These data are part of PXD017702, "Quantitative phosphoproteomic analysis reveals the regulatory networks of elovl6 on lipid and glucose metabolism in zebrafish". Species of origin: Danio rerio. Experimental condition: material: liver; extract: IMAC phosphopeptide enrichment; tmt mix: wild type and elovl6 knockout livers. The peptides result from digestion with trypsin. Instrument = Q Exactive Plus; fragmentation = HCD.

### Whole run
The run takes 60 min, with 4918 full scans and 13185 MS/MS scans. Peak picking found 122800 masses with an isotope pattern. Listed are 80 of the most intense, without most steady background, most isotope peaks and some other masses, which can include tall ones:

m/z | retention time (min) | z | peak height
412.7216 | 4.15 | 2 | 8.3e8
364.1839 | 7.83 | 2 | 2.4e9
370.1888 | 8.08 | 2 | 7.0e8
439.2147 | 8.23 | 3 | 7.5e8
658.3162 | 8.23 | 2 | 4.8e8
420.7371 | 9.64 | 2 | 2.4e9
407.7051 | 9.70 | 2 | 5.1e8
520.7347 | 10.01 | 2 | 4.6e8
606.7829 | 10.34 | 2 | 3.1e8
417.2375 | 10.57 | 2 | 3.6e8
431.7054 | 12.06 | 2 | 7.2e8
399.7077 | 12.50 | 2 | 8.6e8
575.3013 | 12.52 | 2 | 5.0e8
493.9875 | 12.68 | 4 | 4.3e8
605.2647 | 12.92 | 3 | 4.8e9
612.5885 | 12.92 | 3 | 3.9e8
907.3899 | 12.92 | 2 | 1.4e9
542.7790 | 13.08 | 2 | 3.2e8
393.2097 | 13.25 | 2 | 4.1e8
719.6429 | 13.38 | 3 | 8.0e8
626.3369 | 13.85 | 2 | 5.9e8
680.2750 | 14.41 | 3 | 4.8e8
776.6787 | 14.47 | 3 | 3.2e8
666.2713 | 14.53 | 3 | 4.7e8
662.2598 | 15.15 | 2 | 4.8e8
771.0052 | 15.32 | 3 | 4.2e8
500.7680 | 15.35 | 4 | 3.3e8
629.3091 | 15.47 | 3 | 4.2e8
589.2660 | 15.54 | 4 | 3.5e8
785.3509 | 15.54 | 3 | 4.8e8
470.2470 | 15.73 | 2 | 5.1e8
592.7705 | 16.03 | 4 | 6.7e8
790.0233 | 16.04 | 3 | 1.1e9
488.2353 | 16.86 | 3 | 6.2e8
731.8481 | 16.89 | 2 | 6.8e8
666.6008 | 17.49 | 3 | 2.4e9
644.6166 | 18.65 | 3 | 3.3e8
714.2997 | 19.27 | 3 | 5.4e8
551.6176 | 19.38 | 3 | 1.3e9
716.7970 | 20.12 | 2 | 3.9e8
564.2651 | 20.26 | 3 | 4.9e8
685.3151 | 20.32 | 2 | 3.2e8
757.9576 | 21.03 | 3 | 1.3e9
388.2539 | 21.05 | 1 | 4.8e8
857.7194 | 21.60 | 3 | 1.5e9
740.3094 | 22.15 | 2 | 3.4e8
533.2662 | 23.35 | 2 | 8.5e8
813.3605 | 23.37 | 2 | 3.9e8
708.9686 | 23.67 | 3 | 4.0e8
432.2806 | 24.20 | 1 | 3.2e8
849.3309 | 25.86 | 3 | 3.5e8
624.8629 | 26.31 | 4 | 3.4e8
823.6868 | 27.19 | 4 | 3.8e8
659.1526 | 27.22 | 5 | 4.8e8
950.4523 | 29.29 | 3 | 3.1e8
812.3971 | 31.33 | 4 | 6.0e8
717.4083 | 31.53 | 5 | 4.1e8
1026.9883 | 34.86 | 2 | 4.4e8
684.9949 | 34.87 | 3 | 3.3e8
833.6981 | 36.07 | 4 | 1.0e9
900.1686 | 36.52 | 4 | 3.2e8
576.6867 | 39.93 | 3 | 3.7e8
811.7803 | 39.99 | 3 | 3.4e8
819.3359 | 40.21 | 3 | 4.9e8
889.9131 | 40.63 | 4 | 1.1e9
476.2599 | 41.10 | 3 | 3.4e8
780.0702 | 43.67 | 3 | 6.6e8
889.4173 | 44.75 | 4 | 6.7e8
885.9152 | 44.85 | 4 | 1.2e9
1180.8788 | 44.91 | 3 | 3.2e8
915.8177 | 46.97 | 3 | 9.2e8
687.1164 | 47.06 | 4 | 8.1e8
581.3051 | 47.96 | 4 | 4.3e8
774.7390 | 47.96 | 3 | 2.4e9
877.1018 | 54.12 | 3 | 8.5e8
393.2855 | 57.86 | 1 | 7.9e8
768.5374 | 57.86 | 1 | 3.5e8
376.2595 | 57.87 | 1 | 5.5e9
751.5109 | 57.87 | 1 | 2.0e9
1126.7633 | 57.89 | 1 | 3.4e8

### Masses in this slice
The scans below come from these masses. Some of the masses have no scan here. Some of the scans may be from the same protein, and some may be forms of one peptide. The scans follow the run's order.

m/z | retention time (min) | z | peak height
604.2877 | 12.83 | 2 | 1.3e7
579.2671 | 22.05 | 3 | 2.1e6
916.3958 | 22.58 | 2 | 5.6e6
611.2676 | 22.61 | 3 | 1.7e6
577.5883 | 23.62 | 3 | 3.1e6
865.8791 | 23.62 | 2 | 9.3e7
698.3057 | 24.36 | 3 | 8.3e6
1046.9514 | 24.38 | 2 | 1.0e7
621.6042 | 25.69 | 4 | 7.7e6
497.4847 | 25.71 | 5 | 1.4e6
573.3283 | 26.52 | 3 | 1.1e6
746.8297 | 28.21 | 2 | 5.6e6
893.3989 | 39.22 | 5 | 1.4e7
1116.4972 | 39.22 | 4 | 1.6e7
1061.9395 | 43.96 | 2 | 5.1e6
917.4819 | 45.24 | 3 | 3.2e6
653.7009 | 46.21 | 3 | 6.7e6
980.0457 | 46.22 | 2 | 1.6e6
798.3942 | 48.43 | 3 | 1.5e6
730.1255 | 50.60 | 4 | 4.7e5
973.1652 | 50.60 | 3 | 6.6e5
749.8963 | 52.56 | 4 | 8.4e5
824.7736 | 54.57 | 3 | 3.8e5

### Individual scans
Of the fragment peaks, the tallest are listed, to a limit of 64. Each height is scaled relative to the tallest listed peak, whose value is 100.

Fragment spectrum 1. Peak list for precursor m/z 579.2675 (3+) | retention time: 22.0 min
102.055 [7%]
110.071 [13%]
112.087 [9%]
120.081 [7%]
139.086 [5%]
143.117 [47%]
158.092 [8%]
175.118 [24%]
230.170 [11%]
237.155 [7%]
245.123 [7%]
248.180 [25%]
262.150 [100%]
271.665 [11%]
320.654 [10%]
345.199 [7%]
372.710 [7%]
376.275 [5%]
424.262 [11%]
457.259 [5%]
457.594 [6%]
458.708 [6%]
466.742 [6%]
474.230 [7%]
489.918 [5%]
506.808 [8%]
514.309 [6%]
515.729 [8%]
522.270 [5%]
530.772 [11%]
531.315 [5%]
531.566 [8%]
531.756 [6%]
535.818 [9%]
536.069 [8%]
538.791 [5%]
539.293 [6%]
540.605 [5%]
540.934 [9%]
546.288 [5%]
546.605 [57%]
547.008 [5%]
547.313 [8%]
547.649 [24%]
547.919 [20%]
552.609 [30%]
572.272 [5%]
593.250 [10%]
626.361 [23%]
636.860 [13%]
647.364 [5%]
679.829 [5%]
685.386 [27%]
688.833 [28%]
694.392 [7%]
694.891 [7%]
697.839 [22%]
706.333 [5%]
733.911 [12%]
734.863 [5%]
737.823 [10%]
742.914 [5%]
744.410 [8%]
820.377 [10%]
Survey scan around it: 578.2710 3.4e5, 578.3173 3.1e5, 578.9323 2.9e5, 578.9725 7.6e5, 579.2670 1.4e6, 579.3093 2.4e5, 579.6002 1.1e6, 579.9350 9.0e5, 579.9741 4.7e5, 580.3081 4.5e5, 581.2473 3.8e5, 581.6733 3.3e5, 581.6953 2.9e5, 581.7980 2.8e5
Putative peptide: [TMT6plex]-SRS[Phospho]FENLSEDSR [favoured, 80%]; else [TMT6plex]-S[Phospho]RSFENLSEDSR [outside chance, 20%]
From: Rho GTPase-activating protein 29 (arhgap29, Q6PCS4)
Ion assignments for the first candidate:
  102.055 Imm-E
  112.087 Imm-R-NH3
  120.081 Imm-F
  158.092 y_1-NH3
  175.118 y_1
  230.170 intact tag
  237.155 b_2++
  245.123 y_2-NH3
  262.150 y_2
  271.665 b_3-H3PO4++
  320.654 b_3++
  345.199 b_4-H3PO4++
  458.708 b_5++
  466.742 b_6-H3PO4++
  515.729 b_6++
  546.605 prec-H3PO4+++
  572.272 b_7++
  593.250 y_5
  688.833 b_10-H3PO4++
  706.333 y_6
  737.823 b_10++
  820.377 y_7

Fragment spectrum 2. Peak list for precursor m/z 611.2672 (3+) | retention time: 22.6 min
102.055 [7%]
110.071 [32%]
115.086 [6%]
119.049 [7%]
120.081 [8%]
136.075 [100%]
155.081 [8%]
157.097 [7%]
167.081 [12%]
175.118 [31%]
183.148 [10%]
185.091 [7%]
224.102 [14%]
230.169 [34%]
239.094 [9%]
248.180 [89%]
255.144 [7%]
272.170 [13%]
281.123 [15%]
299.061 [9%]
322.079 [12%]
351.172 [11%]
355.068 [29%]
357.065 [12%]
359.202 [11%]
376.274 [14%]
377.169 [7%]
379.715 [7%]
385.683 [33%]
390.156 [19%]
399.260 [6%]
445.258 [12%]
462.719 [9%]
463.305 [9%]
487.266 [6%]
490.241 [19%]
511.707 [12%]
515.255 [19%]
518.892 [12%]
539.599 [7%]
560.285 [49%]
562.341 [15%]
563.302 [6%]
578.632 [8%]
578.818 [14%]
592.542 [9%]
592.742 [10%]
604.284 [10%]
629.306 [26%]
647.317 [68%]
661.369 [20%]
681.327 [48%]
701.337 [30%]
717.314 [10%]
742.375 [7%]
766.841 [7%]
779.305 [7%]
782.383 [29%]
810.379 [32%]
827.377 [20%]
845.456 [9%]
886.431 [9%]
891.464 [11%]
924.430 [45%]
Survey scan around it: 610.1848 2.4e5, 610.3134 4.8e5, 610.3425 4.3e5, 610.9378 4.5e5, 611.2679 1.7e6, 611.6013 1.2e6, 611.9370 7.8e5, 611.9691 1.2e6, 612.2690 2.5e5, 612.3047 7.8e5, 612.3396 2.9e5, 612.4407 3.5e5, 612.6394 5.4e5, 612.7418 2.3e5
Putative peptide: [TMT6plex]-SQDSYPGS[Phospho]PNMSPR [secure, 99%]
From: Ran-binding protein 10 (ranbp10, Q1LUS8)
Ion assignments:
  136.075 Imm-Y
  155.081 int. PG
  157.097 int. SP-CO
  167.081 int. SP-H2O
  175.118 y_1
  185.091 int. SP
  230.169 intact tag
  255.144 y_2-NH3
  272.170 y_2
  322.079 int. PGS[Phospho]
  351.172 y_6++
  359.202 y_3
  385.683 y_7-H3PO4++
  445.258 b_2
  462.719 y_9-H3PO4++
  490.241 y_4
  511.707 y_9++
  560.285 b_3
  604.284 y_5
  629.306 b_4-H2O
  647.317 b_4
  701.337 y_6
  782.383 a_5
  810.379 b_5
  827.377 y_8-H3PO4
  924.430 y_9-H3PO4

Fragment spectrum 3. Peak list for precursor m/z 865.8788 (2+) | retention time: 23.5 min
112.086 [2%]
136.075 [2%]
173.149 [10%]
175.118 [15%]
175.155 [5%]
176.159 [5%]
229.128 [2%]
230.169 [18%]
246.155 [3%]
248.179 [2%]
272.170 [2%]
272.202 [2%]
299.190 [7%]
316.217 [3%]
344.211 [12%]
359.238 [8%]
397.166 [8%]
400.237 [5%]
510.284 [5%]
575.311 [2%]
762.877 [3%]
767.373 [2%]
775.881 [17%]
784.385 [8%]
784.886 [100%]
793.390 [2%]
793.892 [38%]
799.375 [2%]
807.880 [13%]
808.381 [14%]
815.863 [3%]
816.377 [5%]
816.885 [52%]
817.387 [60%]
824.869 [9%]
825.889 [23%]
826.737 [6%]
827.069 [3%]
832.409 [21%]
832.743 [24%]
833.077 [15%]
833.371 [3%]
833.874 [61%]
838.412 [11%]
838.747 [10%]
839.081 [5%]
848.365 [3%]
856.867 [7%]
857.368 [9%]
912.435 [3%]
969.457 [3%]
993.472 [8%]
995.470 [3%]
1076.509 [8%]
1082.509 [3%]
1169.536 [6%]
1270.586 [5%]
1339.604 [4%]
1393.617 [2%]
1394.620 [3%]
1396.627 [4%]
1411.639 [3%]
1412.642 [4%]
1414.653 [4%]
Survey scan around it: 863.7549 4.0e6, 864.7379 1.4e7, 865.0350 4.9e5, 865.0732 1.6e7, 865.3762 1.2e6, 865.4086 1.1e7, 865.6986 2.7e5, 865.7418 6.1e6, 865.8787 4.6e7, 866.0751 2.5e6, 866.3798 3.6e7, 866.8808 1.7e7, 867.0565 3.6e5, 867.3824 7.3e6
Putative peptide: [TMT6plex]-S[Phospho]TSSM[Oxidation]SSYSELAR [secure, 98%]
From: Protein-serine/threonine kinase (bckdk, B0R159)
Ion assignments:
  112.086 Imm-R-NH3
  136.075 Imm-Y
  175.118 y_1
  229.128 y_2-NH3
  230.169 intact tag
  246.155 y_2
  359.238 y_3
  397.166 b_1
  400.237 b_2-H3PO4
  575.311 y_5
  816.885 prec-H3PO4++
  817.387 prec-H3PO4++ isotope
  833.874 prec-CH4SO++
  856.867 prec-H2O++
  857.368 prec-NH3++
  912.435 y_8
  995.470 y_9-CH4SO
  1082.509 y_10-CH4SO
  1169.536 y_11-CH4SO
  1270.586 y_12-CH4SO

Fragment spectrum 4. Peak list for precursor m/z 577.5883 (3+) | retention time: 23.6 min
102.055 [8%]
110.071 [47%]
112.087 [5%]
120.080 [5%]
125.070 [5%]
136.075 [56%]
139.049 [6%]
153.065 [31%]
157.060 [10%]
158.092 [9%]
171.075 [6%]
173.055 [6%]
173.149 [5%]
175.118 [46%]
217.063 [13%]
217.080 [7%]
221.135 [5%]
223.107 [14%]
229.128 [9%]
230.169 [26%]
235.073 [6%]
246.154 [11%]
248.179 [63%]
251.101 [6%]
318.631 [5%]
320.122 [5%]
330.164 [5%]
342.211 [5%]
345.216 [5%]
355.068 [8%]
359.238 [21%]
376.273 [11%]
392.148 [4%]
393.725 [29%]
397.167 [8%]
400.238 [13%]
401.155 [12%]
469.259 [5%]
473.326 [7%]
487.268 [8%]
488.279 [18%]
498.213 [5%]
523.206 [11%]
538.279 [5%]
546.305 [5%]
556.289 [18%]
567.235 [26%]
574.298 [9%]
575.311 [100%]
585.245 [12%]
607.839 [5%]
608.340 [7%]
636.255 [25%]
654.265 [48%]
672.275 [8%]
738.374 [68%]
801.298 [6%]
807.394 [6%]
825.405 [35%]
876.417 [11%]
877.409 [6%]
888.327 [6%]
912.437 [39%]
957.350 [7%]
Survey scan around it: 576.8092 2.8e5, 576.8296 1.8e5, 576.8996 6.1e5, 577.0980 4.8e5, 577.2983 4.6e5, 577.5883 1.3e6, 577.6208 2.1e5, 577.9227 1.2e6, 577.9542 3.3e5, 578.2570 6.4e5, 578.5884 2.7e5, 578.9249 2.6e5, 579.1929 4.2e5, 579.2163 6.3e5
The same neutral mass as scan 3, in a different charge state and at about the same time. Shared peaks include scan 3's b_1, y_1, y_2, y_3, y_5 and y_8.
Putative peptide: [TMT6plex]-S[Phospho]TSSM[Oxidation]SSYSELAR [probable, 95%]; else [TMT6plex]-ST[Phospho]SSM[Oxidation]SSYSELAR [outside chance, 5%]
From: Protein-serine/threonine kinase (bckdk, B0R159)
Ion assignments for the first candidate:
  102.055 Imm-E
  112.087 Imm-R-NH3
  136.075 Imm-Y
  158.092 y_1-NH3
  175.118 y_1
  217.063 int. SM[Oxidation]-H2O
  217.080 int. SE
  223.107 int. SY-CO
  229.128 y_2-NH3
  230.169 intact tag
  235.073 int. SM[Oxidation]
  246.154 y_2
  251.101 int. SY
  330.164 int. SEL
  342.211 y_3-NH3
  359.238 y_3
  397.167 b_1
  400.238 b_2-H3PO4
  487.268 b_3-H3PO4
  488.279 y_4
  498.213 b_2
  567.235 b_3-H2O
  574.298 b_4-H3PO4
  575.311 y_5
  585.245 b_3
  654.265 b_4-H2O
  672.275 b_4
  738.374 y_6
  801.298 b_5-H2O
  807.394 y_7-H2O
  825.405 y_7
  888.327 b_6-H2O
  912.437 y_8

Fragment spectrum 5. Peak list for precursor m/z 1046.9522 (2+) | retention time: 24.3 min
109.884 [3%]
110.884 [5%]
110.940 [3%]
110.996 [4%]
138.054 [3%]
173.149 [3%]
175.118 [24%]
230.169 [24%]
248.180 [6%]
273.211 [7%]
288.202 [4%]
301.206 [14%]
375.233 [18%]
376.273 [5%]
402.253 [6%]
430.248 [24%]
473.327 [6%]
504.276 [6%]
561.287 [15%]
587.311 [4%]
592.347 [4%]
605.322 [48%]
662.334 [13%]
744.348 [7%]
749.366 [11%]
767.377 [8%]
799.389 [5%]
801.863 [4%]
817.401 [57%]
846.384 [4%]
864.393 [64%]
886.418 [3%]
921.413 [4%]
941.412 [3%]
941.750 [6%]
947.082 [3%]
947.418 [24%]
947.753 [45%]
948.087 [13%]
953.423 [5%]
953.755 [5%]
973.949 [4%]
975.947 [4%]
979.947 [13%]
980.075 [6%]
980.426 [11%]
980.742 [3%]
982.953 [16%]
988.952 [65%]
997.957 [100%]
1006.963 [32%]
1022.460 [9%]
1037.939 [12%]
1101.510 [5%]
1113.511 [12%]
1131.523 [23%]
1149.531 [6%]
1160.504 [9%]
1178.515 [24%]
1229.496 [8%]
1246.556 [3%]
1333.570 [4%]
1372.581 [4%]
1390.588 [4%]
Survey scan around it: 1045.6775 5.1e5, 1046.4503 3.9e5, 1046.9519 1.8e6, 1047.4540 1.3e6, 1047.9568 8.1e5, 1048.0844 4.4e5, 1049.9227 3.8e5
Putative peptide: [TMT6plex]-AEMTSN[Deamidated]GT[Phospho]SSPDTESIR [probable, 90%]
From: Palm2 and akap2 fusion isoform X1 (palm2akap2, A0AB32U0R7)
Ion assignments:
  175.118 y_1
  230.169 intact tag
  273.211 a_1
  288.202 y_2
  301.206 b_1
  375.233 y_3
  402.253 a_2
  430.248 b_2
  504.276 y_4
  561.287 b_3
  587.311 y_5-H2O
  605.322 y_5
  662.334 b_4
  749.366 b_5
  799.389 y_7-H2O
  817.401 y_7
  846.384 b_6-H2O
  864.393 b_6
  886.418 y_8-H2O
  921.413 b_7
  997.957 prec-H3PO4++
  1037.939 prec-H2O++
  1131.523 y_11-H3PO4
  1178.515 b_10-H3PO4
  1229.496 y_11
  1246.556 y_12-H3PO4
  1333.570 y_13-H3PO4
  1390.588 b_12-H3PO4

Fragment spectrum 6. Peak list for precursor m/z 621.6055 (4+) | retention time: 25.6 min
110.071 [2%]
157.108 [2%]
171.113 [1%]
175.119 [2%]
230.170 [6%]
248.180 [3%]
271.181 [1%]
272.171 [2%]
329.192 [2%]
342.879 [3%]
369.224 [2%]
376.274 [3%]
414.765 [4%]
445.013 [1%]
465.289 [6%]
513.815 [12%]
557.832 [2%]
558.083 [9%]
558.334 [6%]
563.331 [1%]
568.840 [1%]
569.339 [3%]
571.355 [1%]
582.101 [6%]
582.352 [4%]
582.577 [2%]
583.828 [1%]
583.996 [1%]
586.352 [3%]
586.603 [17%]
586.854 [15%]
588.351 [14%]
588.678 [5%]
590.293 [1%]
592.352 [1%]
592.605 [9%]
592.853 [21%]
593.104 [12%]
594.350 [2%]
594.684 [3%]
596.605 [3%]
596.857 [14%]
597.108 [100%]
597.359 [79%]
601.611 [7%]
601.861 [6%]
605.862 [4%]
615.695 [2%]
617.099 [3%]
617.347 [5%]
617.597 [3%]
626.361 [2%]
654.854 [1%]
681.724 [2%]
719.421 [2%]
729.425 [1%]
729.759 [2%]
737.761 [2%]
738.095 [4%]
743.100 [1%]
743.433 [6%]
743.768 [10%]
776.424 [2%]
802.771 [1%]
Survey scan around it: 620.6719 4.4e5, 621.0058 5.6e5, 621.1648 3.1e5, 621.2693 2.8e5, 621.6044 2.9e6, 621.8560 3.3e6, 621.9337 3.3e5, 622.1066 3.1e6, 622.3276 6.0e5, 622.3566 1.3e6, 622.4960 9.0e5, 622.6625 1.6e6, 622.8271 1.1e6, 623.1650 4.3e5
Putative peptide: [TMT6plex]-LSVSSK[TMT6plex]DS[Phospho]K[TMT6plex]NELRPR [probable, 90%]
From: Na(+)/H(+) exchange regulatory cofactor NHE-RF (nherf1a, Q7ZVX1)
Ion assignments:
  157.108 y_1-H2O
  175.119 y_1
  230.170 intact tag
  271.181 y_4++
  272.171 y_2
  571.355 y_7++
  588.351 b_7++
  597.108 prec-H3PO4++++
  597.359 prec-H3PO4++++ isotope
  605.862 y_8-H3PO4++
  617.099 prec-H2O++++
  617.347 prec-NH3++++
  617.597 prec-NH3++++ isotope
  654.854 y_8++

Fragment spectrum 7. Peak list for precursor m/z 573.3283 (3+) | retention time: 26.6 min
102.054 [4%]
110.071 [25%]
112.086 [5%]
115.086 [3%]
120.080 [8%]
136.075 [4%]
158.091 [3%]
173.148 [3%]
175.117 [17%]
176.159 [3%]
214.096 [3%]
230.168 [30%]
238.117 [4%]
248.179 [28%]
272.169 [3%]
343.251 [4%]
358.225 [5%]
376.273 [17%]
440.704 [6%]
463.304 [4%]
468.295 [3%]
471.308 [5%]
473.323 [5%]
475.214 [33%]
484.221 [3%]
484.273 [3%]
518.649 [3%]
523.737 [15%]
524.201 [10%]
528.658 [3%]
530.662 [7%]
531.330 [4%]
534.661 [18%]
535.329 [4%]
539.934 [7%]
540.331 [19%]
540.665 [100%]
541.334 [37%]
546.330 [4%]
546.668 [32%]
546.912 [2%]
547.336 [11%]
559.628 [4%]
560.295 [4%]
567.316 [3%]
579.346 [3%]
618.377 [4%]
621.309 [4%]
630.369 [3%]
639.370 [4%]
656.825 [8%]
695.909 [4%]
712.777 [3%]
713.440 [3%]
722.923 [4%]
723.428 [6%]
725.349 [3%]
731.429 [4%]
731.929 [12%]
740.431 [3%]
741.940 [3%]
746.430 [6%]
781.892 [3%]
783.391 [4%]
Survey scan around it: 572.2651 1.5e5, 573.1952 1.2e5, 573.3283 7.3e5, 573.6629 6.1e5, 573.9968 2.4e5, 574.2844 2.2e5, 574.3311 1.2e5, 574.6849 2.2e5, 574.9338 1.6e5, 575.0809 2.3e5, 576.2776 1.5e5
Putative peptide: [TMT6plex]-LSVSS[Phospho]K[TMT6plex]DSK[TMT6plex] [outside chance, 30%]; else [TMT6plex]-LSVS[Phospho]SK[TMT6plex]DSK[TMT6plex] [outside chance, 25%]; else [TMT6plex]-LS[Phospho]VSSK[TMT6plex]DSK[TMT6plex] [outside chance, 5%]
From: Na(+)/H(+) exchange regulatory cofactor NHE-RF (nherf1a, Q7ZVX1), if the peptide is right
Ion assignments for the first candidate:
  230.168 intact tag
  343.251 b_1
  376.273 y_1
  463.304 y_2
  468.295 y_4++
  540.665 prec-H3PO4+++
  546.330 y_6-H3PO4++
  567.316 prec-H2O+++
  579.346 b_7-H3PO4++
  639.370 y_8-H3PO4++

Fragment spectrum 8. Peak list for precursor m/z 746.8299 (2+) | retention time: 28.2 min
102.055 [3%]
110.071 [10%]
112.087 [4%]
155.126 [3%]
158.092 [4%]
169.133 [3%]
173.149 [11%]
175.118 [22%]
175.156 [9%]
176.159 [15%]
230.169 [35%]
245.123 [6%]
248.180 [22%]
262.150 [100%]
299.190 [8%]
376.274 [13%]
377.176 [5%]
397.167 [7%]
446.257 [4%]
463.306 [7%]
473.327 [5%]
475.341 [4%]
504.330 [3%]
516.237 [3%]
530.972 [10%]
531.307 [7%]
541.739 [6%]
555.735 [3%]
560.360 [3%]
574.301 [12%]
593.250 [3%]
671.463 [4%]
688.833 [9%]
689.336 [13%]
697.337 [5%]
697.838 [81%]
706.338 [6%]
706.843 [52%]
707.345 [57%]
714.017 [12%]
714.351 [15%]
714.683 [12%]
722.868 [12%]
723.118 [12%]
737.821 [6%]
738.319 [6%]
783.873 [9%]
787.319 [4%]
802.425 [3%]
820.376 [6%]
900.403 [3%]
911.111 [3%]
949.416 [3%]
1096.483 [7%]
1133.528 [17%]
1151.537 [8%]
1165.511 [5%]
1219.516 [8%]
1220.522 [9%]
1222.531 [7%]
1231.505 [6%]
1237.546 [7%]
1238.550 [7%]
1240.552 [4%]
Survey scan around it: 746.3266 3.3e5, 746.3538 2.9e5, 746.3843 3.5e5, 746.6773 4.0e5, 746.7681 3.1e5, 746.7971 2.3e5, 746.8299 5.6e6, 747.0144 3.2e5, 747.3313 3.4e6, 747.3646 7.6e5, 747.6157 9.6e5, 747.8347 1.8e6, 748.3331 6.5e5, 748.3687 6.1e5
Putative peptide: [TMT6plex]-S[Phospho]FENLSEDSR [secure, 99%]
From: Rho GTPase-activating protein 29 (arhgap29, Q6PCS4)
Ion assignments:
  102.055 Imm-E
  112.087 Imm-R-NH3
  158.092 y_1-NH3
  175.118 y_1
  230.169 intact tag
  245.123 y_2-NH3
  262.150 y_2
  377.176 y_3
  397.167 b_1
  446.257 b_2-H3PO4
  516.237 a_2
  593.250 y_5
  689.336 b_4-H3PO4
  697.838 prec-H3PO4++
  706.338 y_6
  737.821 prec-H2O++
  738.319 prec-NH3++
  787.319 b_4
  802.425 b_5-H3PO4
  820.376 y_7
  900.403 b_5
  949.416 y_8
  1096.483 y_9
  1133.528 b_8-H3PO4
  1231.505 b_8

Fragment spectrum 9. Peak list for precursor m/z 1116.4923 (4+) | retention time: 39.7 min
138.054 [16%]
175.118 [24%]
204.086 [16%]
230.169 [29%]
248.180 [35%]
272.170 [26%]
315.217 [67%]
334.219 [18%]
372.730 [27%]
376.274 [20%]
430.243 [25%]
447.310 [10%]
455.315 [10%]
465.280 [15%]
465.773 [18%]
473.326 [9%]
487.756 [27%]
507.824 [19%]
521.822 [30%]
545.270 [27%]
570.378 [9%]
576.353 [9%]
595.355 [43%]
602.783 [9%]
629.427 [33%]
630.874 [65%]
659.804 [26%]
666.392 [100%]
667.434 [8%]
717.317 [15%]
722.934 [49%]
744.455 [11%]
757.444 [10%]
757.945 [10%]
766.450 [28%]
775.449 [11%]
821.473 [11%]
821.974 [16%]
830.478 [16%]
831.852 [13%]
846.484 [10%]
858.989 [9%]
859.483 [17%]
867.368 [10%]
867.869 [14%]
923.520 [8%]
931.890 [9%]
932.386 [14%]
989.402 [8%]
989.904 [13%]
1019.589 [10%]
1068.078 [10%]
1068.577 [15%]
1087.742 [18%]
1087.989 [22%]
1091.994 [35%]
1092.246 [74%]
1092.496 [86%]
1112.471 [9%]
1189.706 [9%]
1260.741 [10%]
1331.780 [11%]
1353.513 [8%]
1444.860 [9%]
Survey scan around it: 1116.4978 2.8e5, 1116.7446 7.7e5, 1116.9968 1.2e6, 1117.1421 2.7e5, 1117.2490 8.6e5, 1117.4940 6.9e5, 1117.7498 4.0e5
Putative peptide: [TMT6plex]-NK[TMT6plex]GGNIFAALSQGQS[Phospho]DDEDDEAGGDDNDDDDDK[TMT6plex]PR [secure, 98%]
From: ATP-binding cassette sub-family F member 1 (abcf1, A0A8M9PN87)
Ion assignments:
  175.118 y_1
  230.169 intact tag
  272.170 y_2
  315.217 y_3++
  372.730 y_4++
  430.243 y_5++
  455.315 int. K[TMT6plex]P
  465.280 b_5++
  487.756 y_6++
  521.822 b_6++
  545.270 y_7++
  595.355 b_7++
  602.783 y_8++
  629.427 y_3
  630.874 b_8++
  659.804 y_9++
  666.392 b_9++
  717.317 y_10++
  722.934 b_10++
  744.455 y_4
  757.444 b_11-H2O++
  757.945 b_11-H2O++ isotope
  766.450 b_11++
  821.473 b_12-H2O++
  821.974 b_12-H2O++ isotope
  830.478 b_12++
  831.852 y_13++
  858.989 b_13++
  859.483 y_5
  867.368 y_14++
  867.869 y_14++ isotope
  931.890 y_15++
  932.386 y_15++ isotope
  989.402 y_16++
  989.904 y_16++ isotope
  1091.994 prec-H3PO4++++
  1092.246 prec-H3PO4++++ isotope
  1092.496 prec-H3PO4++++ 2nd isotope
  1189.706 b_7
  1260.741 b_8
  1331.780 b_9
  1353.513 y_23-H3PO4++
  1444.860 b_10

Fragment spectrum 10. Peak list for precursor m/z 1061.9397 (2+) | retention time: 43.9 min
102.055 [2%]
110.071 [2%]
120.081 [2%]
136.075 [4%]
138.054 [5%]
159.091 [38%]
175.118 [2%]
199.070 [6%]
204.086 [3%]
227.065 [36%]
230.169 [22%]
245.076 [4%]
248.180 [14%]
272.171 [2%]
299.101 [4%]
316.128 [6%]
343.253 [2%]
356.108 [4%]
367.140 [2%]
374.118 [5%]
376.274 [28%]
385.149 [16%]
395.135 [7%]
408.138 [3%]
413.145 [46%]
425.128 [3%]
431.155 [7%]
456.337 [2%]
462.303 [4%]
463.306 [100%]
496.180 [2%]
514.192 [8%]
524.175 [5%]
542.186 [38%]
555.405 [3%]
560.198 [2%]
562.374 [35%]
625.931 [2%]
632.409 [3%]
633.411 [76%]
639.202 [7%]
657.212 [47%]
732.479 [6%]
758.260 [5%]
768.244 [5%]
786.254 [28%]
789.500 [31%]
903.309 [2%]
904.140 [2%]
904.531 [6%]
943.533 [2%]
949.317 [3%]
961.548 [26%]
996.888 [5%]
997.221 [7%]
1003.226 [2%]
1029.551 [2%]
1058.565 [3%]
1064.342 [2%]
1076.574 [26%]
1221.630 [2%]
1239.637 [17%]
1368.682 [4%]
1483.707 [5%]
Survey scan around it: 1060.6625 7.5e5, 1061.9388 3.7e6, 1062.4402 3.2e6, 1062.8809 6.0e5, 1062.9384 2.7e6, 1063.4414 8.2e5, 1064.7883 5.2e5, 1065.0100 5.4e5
Putative peptide: [Acetyl]-S[Phospho]DWEDEYDGDGVAVSK[TMT6plex] [secure, 99%]
From: RNA helicase (ddx43, B8A609)
Ion assignments:
  102.055 Imm-E
  136.075 Imm-Y
  159.091 Imm-W
  227.065 b_2-H3PO4
  230.169 intact tag
  245.076 int. ED
  316.128 int. WE
  356.108 int. EDE-H2O
  374.118 int. EDE
  376.274 y_1
  408.138 int. DEY
  413.145 b_3-H3PO4
  431.155 int. DWE
  463.306 y_2
  542.186 b_4-H3PO4
  560.198 int. WEDE
  562.374 y_3
  633.411 y_4
  657.212 b_5-H3PO4
  732.479 y_5
  786.254 b_6-H3PO4
  789.500 y_6
  904.531 y_7
  943.533 y_8-H2O
  949.317 b_7-H3PO4
  961.548 y_8
  1058.565 y_9-H2O
  1064.342 b_8-H3PO4
  1076.574 y_9
  1221.630 y_10-H2O
  1239.637 y_10
  1368.682 y_11
  1483.707 y_12

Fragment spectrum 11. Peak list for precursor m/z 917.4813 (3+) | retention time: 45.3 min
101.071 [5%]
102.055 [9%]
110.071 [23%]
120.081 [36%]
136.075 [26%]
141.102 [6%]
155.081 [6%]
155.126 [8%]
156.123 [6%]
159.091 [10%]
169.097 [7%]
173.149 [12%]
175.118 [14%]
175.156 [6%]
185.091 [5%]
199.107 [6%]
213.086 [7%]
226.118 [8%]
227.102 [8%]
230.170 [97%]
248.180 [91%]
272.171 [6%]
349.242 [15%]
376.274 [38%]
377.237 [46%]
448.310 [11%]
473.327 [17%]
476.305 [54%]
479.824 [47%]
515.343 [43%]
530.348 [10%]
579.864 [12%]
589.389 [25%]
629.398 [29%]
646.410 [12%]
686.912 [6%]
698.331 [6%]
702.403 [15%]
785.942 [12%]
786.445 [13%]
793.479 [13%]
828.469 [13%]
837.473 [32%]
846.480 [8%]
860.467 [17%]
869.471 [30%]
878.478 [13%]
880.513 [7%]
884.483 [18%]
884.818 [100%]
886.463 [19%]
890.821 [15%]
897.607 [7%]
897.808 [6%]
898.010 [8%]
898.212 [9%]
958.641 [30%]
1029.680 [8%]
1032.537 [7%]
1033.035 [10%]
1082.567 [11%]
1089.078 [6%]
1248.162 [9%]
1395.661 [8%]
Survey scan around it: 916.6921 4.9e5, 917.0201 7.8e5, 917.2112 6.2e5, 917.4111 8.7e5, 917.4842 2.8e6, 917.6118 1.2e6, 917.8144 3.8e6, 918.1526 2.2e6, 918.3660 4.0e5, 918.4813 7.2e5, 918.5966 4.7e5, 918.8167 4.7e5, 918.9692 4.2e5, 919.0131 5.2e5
Putative peptide: [TMT6plex]-FVLGFSSDES[Phospho]DVEAPQK[TMT6plex]K[TMT6plex] [secure, 98%]
From: Inner nuclear membrane protein Man1 (lemd3, Q5TZH9)
Ion assignments:
  101.071 Imm-Q
  102.055 Imm-E
  120.081 Imm-F
  141.102 int. AP-CO
  169.097 int. AP
  226.118 int. PQ
  230.170 intact tag
  349.242 a_1
  376.274 y_1
  377.237 b_1
  448.310 a_2
  476.305 b_2
  479.824 y_4++
  515.343 y_5++
  579.864 y_6++
  589.389 b_3
  629.398 y_7++
  646.410 b_4
  686.912 y_8++
  785.942 y_10-H3PO4++
  786.445 y_10-H3PO4++ isotope
  793.479 b_5
  880.513 b_6
  884.818 prec-H3PO4+++
  958.641 y_4
  1029.680 y_5
  1032.537 y_15-H3PO4++
  1033.035 y_15-H3PO4++ isotope
  1082.567 b_8
  1089.078 y_16-H3PO4++
  1395.661 b_11-H3PO4

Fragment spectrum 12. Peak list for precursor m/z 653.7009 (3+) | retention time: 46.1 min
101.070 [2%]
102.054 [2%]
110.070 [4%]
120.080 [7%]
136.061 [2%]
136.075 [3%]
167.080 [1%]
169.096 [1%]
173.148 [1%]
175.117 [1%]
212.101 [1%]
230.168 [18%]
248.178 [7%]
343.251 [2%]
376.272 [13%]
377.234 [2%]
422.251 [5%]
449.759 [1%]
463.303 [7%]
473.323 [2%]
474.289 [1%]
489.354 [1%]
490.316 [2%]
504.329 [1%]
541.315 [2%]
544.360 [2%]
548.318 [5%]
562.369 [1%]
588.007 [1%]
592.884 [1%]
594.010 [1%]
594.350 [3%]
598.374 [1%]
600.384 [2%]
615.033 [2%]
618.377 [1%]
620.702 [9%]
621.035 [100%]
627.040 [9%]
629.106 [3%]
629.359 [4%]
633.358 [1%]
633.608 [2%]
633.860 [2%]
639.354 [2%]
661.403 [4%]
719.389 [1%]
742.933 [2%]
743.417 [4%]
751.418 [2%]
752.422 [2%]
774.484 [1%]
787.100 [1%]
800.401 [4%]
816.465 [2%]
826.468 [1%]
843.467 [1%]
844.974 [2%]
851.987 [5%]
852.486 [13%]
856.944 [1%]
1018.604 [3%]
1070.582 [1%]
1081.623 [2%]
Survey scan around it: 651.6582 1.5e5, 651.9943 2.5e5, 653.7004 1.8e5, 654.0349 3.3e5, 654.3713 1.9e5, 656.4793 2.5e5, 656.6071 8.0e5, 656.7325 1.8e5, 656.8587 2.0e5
Putative peptide: [TMT6plex]-FLQS[Phospho]RPFIIGDK[TMT6plex] [secure, 99%]
From: glutathione transferase (gstt1a, E7EZ94)
Ion assignments:
  101.070 Imm-Q
  120.080 Imm-F
  230.168 intact tag
  376.272 y_1
  377.234 b_1
  422.251 b_5-H3PO4++
  490.316 b_2
  548.318 y_3
  618.377 b_3
  621.035 prec-H3PO4+++
  661.403 y_4
  742.933 y_11-H3PO4++
  743.417 b_11-H3PO4++
  774.484 y_5
  1018.604 y_7

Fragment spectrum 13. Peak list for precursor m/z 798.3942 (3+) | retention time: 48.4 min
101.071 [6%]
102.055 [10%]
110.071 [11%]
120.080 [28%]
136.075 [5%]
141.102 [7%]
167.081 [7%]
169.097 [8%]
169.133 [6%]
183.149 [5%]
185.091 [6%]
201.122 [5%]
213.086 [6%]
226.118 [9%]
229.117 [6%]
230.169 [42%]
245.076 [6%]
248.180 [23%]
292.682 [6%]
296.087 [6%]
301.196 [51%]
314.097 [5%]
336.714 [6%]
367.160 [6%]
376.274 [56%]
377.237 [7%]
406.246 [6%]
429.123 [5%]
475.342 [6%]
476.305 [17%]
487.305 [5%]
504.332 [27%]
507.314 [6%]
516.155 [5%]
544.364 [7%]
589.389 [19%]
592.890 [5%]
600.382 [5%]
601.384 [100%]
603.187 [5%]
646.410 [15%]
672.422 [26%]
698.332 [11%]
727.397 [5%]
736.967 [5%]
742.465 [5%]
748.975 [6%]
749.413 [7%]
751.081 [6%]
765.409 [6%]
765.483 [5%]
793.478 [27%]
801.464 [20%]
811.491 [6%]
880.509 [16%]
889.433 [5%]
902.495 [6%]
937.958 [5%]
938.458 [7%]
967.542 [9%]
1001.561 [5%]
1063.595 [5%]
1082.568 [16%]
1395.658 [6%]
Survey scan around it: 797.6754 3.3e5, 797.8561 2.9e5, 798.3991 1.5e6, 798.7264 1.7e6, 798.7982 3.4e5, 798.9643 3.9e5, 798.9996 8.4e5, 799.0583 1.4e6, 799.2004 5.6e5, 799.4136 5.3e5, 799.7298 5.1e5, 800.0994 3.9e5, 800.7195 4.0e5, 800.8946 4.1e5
Compared with scan 11, the neutral mass is about 357.26 Da lighter. The peaks in common include that scan's b_1, b_2, b_3, b_4, b_5, b_6, b_8 and y_1. Moved by the same mass, divided by the ion's charge: scan 11's y_4 to 601.384 (y_3 here), y_4++ to 301.196 (y_3++ here), y_5 to 672.422 (y_4 here), y_5++ to 336.714 (y_4++ here).
Putative peptide: [TMT6plex]-FVLGFSSDES[Phospho]DVEAPQK[TMT6plex] [secure, 99%]
From: Inner nuclear membrane protein Man1 (lemd3, Q5TZH9)
Ion assignments:
  101.071 Imm-Q
  102.055 Imm-E
  120.080 Imm-F
  141.102 int. AP-CO
  169.097 int. AP
  201.122 int. VE-CO
  226.118 int. PQ
  229.117 int. VE
  230.169 intact tag
  245.076 int. DE
  292.682 y_3-NH3++
  301.196 y_3++
  336.714 y_4++
  376.274 y_1
  377.237 b_1
  476.305 b_2
  487.305 y_2-NH3
  504.332 y_2
  589.389 b_3
  601.384 y_3
  646.410 b_4
  672.422 y_4
  765.483 a_5
  793.478 b_5
  801.464 y_5
  880.509 b_6
  967.542 b_7
  1082.568 b_8
  1395.658 b_11-H3PO4

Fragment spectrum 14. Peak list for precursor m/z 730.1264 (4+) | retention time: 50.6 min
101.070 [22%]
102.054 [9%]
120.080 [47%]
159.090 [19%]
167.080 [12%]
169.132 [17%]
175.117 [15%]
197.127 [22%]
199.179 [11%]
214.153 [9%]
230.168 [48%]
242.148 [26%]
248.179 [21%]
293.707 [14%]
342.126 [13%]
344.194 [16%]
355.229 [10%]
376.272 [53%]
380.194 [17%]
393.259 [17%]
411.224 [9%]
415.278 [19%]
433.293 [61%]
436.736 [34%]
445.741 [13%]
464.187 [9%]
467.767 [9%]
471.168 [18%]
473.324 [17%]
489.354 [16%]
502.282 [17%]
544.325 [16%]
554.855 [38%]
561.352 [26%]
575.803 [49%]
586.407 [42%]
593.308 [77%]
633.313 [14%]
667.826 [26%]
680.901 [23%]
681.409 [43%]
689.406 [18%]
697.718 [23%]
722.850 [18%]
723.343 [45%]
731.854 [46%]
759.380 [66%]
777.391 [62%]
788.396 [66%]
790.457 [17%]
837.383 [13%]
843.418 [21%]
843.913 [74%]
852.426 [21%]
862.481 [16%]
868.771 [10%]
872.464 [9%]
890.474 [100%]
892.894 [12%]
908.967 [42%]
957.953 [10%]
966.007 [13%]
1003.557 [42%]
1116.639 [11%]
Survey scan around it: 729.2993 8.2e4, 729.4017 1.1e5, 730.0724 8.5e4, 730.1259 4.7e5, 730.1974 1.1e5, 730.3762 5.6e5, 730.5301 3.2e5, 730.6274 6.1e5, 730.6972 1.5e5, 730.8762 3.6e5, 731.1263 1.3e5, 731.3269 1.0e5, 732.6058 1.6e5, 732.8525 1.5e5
Putative peptide: [TMT6plex]-TFDPSLLLQIQS[Phospho]DSELK[TMT6plex]C[Carbamidomethyl]ER [secure, 98%]
From: GRAM domain-containing protein 2B isoform X1 (gramd2b, A0A8M1RR47)
Ion assignments:
  101.070 Imm-Q
  102.054 Imm-E
  120.080 Imm-F
  175.117 y_1
  214.153 int. LQ-CO
  230.168 intact tag
  242.148 int. LQ
  355.229 int. LLQ
  411.224 y_4++
  464.187 y_3
  467.767 y_5++
  575.803 y_7++
  593.308 b_3
  633.313 y_8++
  667.826 y_9-H3PO4++
  731.854 y_10-H3PO4++
  759.380 b_5-H2O
  777.391 b_5
  788.396 y_11-H3PO4++
  837.383 y_11++
  852.426 y_12-H3PO4++
  862.481 a_6
  872.464 b_6-H2O
  890.474 b_6
  892.894 y_12-NH3++
  908.967 y_13-H3PO4++
  957.953 y_13++
  1003.557 b_7
  1116.639 b_8

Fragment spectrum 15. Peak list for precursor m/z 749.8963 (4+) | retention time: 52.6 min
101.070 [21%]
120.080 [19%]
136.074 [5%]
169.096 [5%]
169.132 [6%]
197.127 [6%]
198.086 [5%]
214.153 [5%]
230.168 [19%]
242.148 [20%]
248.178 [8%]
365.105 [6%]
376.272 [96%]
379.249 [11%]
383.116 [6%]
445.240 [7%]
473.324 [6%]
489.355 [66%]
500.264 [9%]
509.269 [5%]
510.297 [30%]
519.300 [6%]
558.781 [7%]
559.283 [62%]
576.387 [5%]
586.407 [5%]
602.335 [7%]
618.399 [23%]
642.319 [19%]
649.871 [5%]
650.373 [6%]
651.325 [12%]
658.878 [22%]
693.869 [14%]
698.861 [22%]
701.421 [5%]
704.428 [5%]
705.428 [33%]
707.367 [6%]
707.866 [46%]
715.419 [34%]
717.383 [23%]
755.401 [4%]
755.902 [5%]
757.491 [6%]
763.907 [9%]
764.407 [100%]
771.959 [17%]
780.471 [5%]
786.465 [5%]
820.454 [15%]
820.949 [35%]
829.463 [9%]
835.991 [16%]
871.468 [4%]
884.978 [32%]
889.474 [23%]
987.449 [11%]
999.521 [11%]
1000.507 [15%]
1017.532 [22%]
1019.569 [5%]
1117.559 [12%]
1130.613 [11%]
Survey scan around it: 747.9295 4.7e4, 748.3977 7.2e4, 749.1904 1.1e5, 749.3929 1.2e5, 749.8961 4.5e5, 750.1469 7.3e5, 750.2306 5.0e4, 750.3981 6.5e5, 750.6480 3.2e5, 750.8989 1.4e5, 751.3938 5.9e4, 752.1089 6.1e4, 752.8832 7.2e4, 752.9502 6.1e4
Putative peptide: [TMT6plex]-S[Phospho]K[TMT6plex]TFDPSLLLQIQS[Phospho]DSELK[TMT6plex] [favoured, 80%]; else [TMT6plex]-SK[TMT6plex]T[Phospho]FDPSLLLQIQS[Phospho]DSELK[TMT6plex] [outside chance, 15%]
From: GRAM domain-containing protein 2B isoform X1 (gramd2b, A0A8M1RR47)
Ion assignments for the first candidate:
  101.070 Imm-Q
  120.080 Imm-F
  214.153 int. LQ-CO
  230.168 intact tag
  242.148 int. LQ
  376.272 y_1
  379.249 b_3-H3PO4++
  445.240 y_6-H3PO4++
  489.355 y_2
  509.269 y_7-H3PO4++
  510.297 b_5-H3PO4++
  559.283 b_5++
  602.335 b_7-H3PO4++
  618.399 y_3
  642.319 b_7-H2O++
  651.325 b_7++
  658.878 b_8-H3PO4++
  698.861 b_8-H2O++
  705.428 y_4
  707.866 b_8++
  715.419 b_9-H3PO4++
  755.401 b_9-H2O++
  755.902 b_9-NH3++
  757.491 b_3-H3PO4
  764.407 b_9++
  771.959 b_10-H3PO4++
  820.454 y_5
  820.949 b_10++
  835.991 b_11-H3PO4++
  884.978 b_11++
  889.474 y_6-H3PO4
  987.449 y_6
  999.521 prec+++
  1017.532 y_7-H3PO4
  1117.559 b_5
  1130.613 y_8-H3PO4

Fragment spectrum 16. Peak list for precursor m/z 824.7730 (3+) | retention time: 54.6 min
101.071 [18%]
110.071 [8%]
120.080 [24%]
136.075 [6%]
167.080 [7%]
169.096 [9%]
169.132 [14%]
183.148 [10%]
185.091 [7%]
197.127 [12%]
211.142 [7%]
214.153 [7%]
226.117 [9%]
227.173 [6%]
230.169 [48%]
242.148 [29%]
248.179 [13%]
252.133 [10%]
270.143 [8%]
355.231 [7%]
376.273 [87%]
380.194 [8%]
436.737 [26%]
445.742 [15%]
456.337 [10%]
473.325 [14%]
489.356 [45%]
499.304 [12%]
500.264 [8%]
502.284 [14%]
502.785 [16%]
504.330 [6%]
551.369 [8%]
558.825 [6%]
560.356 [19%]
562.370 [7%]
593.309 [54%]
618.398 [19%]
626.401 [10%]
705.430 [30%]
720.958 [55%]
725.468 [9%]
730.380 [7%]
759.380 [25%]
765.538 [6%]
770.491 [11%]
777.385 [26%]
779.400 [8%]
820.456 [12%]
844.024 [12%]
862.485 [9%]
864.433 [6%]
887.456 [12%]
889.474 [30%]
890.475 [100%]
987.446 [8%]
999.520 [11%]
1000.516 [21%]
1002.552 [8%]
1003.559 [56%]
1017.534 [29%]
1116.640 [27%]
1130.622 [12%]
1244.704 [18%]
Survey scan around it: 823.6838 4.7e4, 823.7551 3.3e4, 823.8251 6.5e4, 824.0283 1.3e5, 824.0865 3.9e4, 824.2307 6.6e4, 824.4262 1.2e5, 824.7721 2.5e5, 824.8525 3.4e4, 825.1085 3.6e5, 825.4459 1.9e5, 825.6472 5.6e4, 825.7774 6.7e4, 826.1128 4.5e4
Compared with scan 14, this peptide measures about 445.18 Da lighter. Shared peaks include scan 14's b_3, b_5, b_6, b_7 and b_8.
Putative peptide: [TMT6plex]-TFDPSLLLQIQS[Phospho]DSELK[TMT6plex] [secure, 99%]
From: GRAM domain-containing protein 2B isoform X1 (gramd2b, A0A8M1RR47)
Ion assignments:
  101.071 Imm-Q
  120.080 Imm-F
  167.080 int. PS-H2O
  185.091 int. PS
  214.153 int. LQ-CO
  227.173 int. LL
  230.169 intact tag
  242.148 int. LQ
  355.231 int. LLQ
  376.273 y_1
  489.356 y_2
  593.309 b_3
  618.398 y_3
  705.430 y_4
  759.380 b_5-H2O
  777.385 b_5
  820.456 y_5
  862.485 a_6
  889.474 y_6-H3PO4
  890.475 b_6
  987.446 y_6
  1003.559 b_7
  1017.534 y_7-H3PO4
  1116.640 b_8
  1130.622 y_8-H3PO4
  1244.704 b_9

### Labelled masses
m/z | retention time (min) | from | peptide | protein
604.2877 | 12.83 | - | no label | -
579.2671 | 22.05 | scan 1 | [TMT6plex]-SRS[Phospho]FENLSEDSR (site uncertain) | arhgap29
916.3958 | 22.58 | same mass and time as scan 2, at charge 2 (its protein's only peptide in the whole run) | [TMT6plex]-SQDSYPGS[Phospho]PNMSPR | ranbp10 (rests on one peptide)
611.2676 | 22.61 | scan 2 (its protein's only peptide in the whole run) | [TMT6plex]-SQDSYPGS[Phospho]PNMSPR | ranbp10 (rests on one peptide)
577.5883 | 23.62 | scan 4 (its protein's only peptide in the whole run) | [TMT6plex]-S[Phospho]TSSM[Oxidation]SSYSELAR (site uncertain) | bckdk (rests on one peptide)
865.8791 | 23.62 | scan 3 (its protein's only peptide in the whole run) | [TMT6plex]-S[Phospho]TSSM[Oxidation]SSYSELAR | bckdk (rests on one peptide)
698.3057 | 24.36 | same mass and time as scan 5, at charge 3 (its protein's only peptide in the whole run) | [TMT6plex]-AEMTSN[Deamidated]GT[Phospho]SSPDTESIR | palm2akap2 (rests on one peptide)
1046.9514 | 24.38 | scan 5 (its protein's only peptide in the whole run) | [TMT6plex]-AEMTSN[Deamidated]GT[Phospho]SSPDTESIR | palm2akap2 (rests on one peptide)
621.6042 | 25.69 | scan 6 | [TMT6plex]-LSVSSK[TMT6plex]DS[Phospho]K[TMT6plex]NELRPR | nherf1a
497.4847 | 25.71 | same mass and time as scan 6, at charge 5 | [TMT6plex]-LSVSSK[TMT6plex]DS[Phospho]K[TMT6plex]NELRPR | nherf1a
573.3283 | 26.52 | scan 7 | [TMT6plex]-LSVSS[Phospho]K[TMT6plex]DSK[TMT6plex] (only a guess) | nherf1a, if the peptide is right
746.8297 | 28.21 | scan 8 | [TMT6plex]-S[Phospho]FENLSEDSR | arhgap29
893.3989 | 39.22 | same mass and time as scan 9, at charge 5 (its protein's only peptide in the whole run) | [TMT6plex]-NK[TMT6plex]GGNIFAALSQGQS[Phospho]DDEDDEAGGDDNDDDDDK[TMT6plex]PR | abcf1 (rests on one peptide)
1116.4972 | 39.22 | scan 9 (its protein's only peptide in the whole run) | [TMT6plex]-NK[TMT6plex]GGNIFAALSQGQS[Phospho]DDEDDEAGGDDNDDDDDK[TMT6plex]PR | abcf1 (rests on one peptide)
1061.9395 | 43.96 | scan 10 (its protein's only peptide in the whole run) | [Acetyl]-S[Phospho]DWEDEYDGDGVAVSK[TMT6plex] | ddx43 (rests on one peptide)
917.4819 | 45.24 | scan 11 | [TMT6plex]-FVLGFSSDES[Phospho]DVEAPQK[TMT6plex]K[TMT6plex] | lemd3
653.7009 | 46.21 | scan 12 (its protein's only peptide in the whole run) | [TMT6plex]-FLQS[Phospho]RPFIIGDK[TMT6plex] | gstt1a (rests on one peptide)
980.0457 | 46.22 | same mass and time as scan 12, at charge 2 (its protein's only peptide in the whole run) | [TMT6plex]-FLQS[Phospho]RPFIIGDK[TMT6plex] | gstt1a (rests on one peptide)
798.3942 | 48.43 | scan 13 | [TMT6plex]-FVLGFSSDES[Phospho]DVEAPQK[TMT6plex] | lemd3
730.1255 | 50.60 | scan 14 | [TMT6plex]-TFDPSLLLQIQS[Phospho]DSELK[TMT6plex]C[Carbamidomethyl]ER | gramd2b
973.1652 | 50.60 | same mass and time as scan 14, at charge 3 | [TMT6plex]-TFDPSLLLQIQS[Phospho]DSELK[TMT6plex]C[Carbamidomethyl]ER | gramd2b
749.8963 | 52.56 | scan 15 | [TMT6plex]-S[Phospho]K[TMT6plex]TFDPSLLLQIQS[Phospho]DSELK[TMT6plex] (site uncertain) | gramd2b
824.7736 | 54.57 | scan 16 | [TMT6plex]-TFDPSLLLQIQS[Phospho]DSELK[TMT6plex] | gramd2b

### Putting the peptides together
- Scans 1 and 8: 2 peptides of Rho GTPase-activating protein 29 (arhgap29, Q6PCS4). These scans cover residues 194-205 of its 1337 residues.
- Scans 11 and 13: 2 peptides of Inner nuclear membrane protein Man1 (lemd3, Q5TZH9). These scans cover residues 107-124 of its 841 residues.
- Scans 14, 15 and 16: 3 peptides of GRAM domain-containing protein 2B isoform X1 (gramd2b, A0A8M1RR47). These scans cover residues 78-99 of its 421 residues.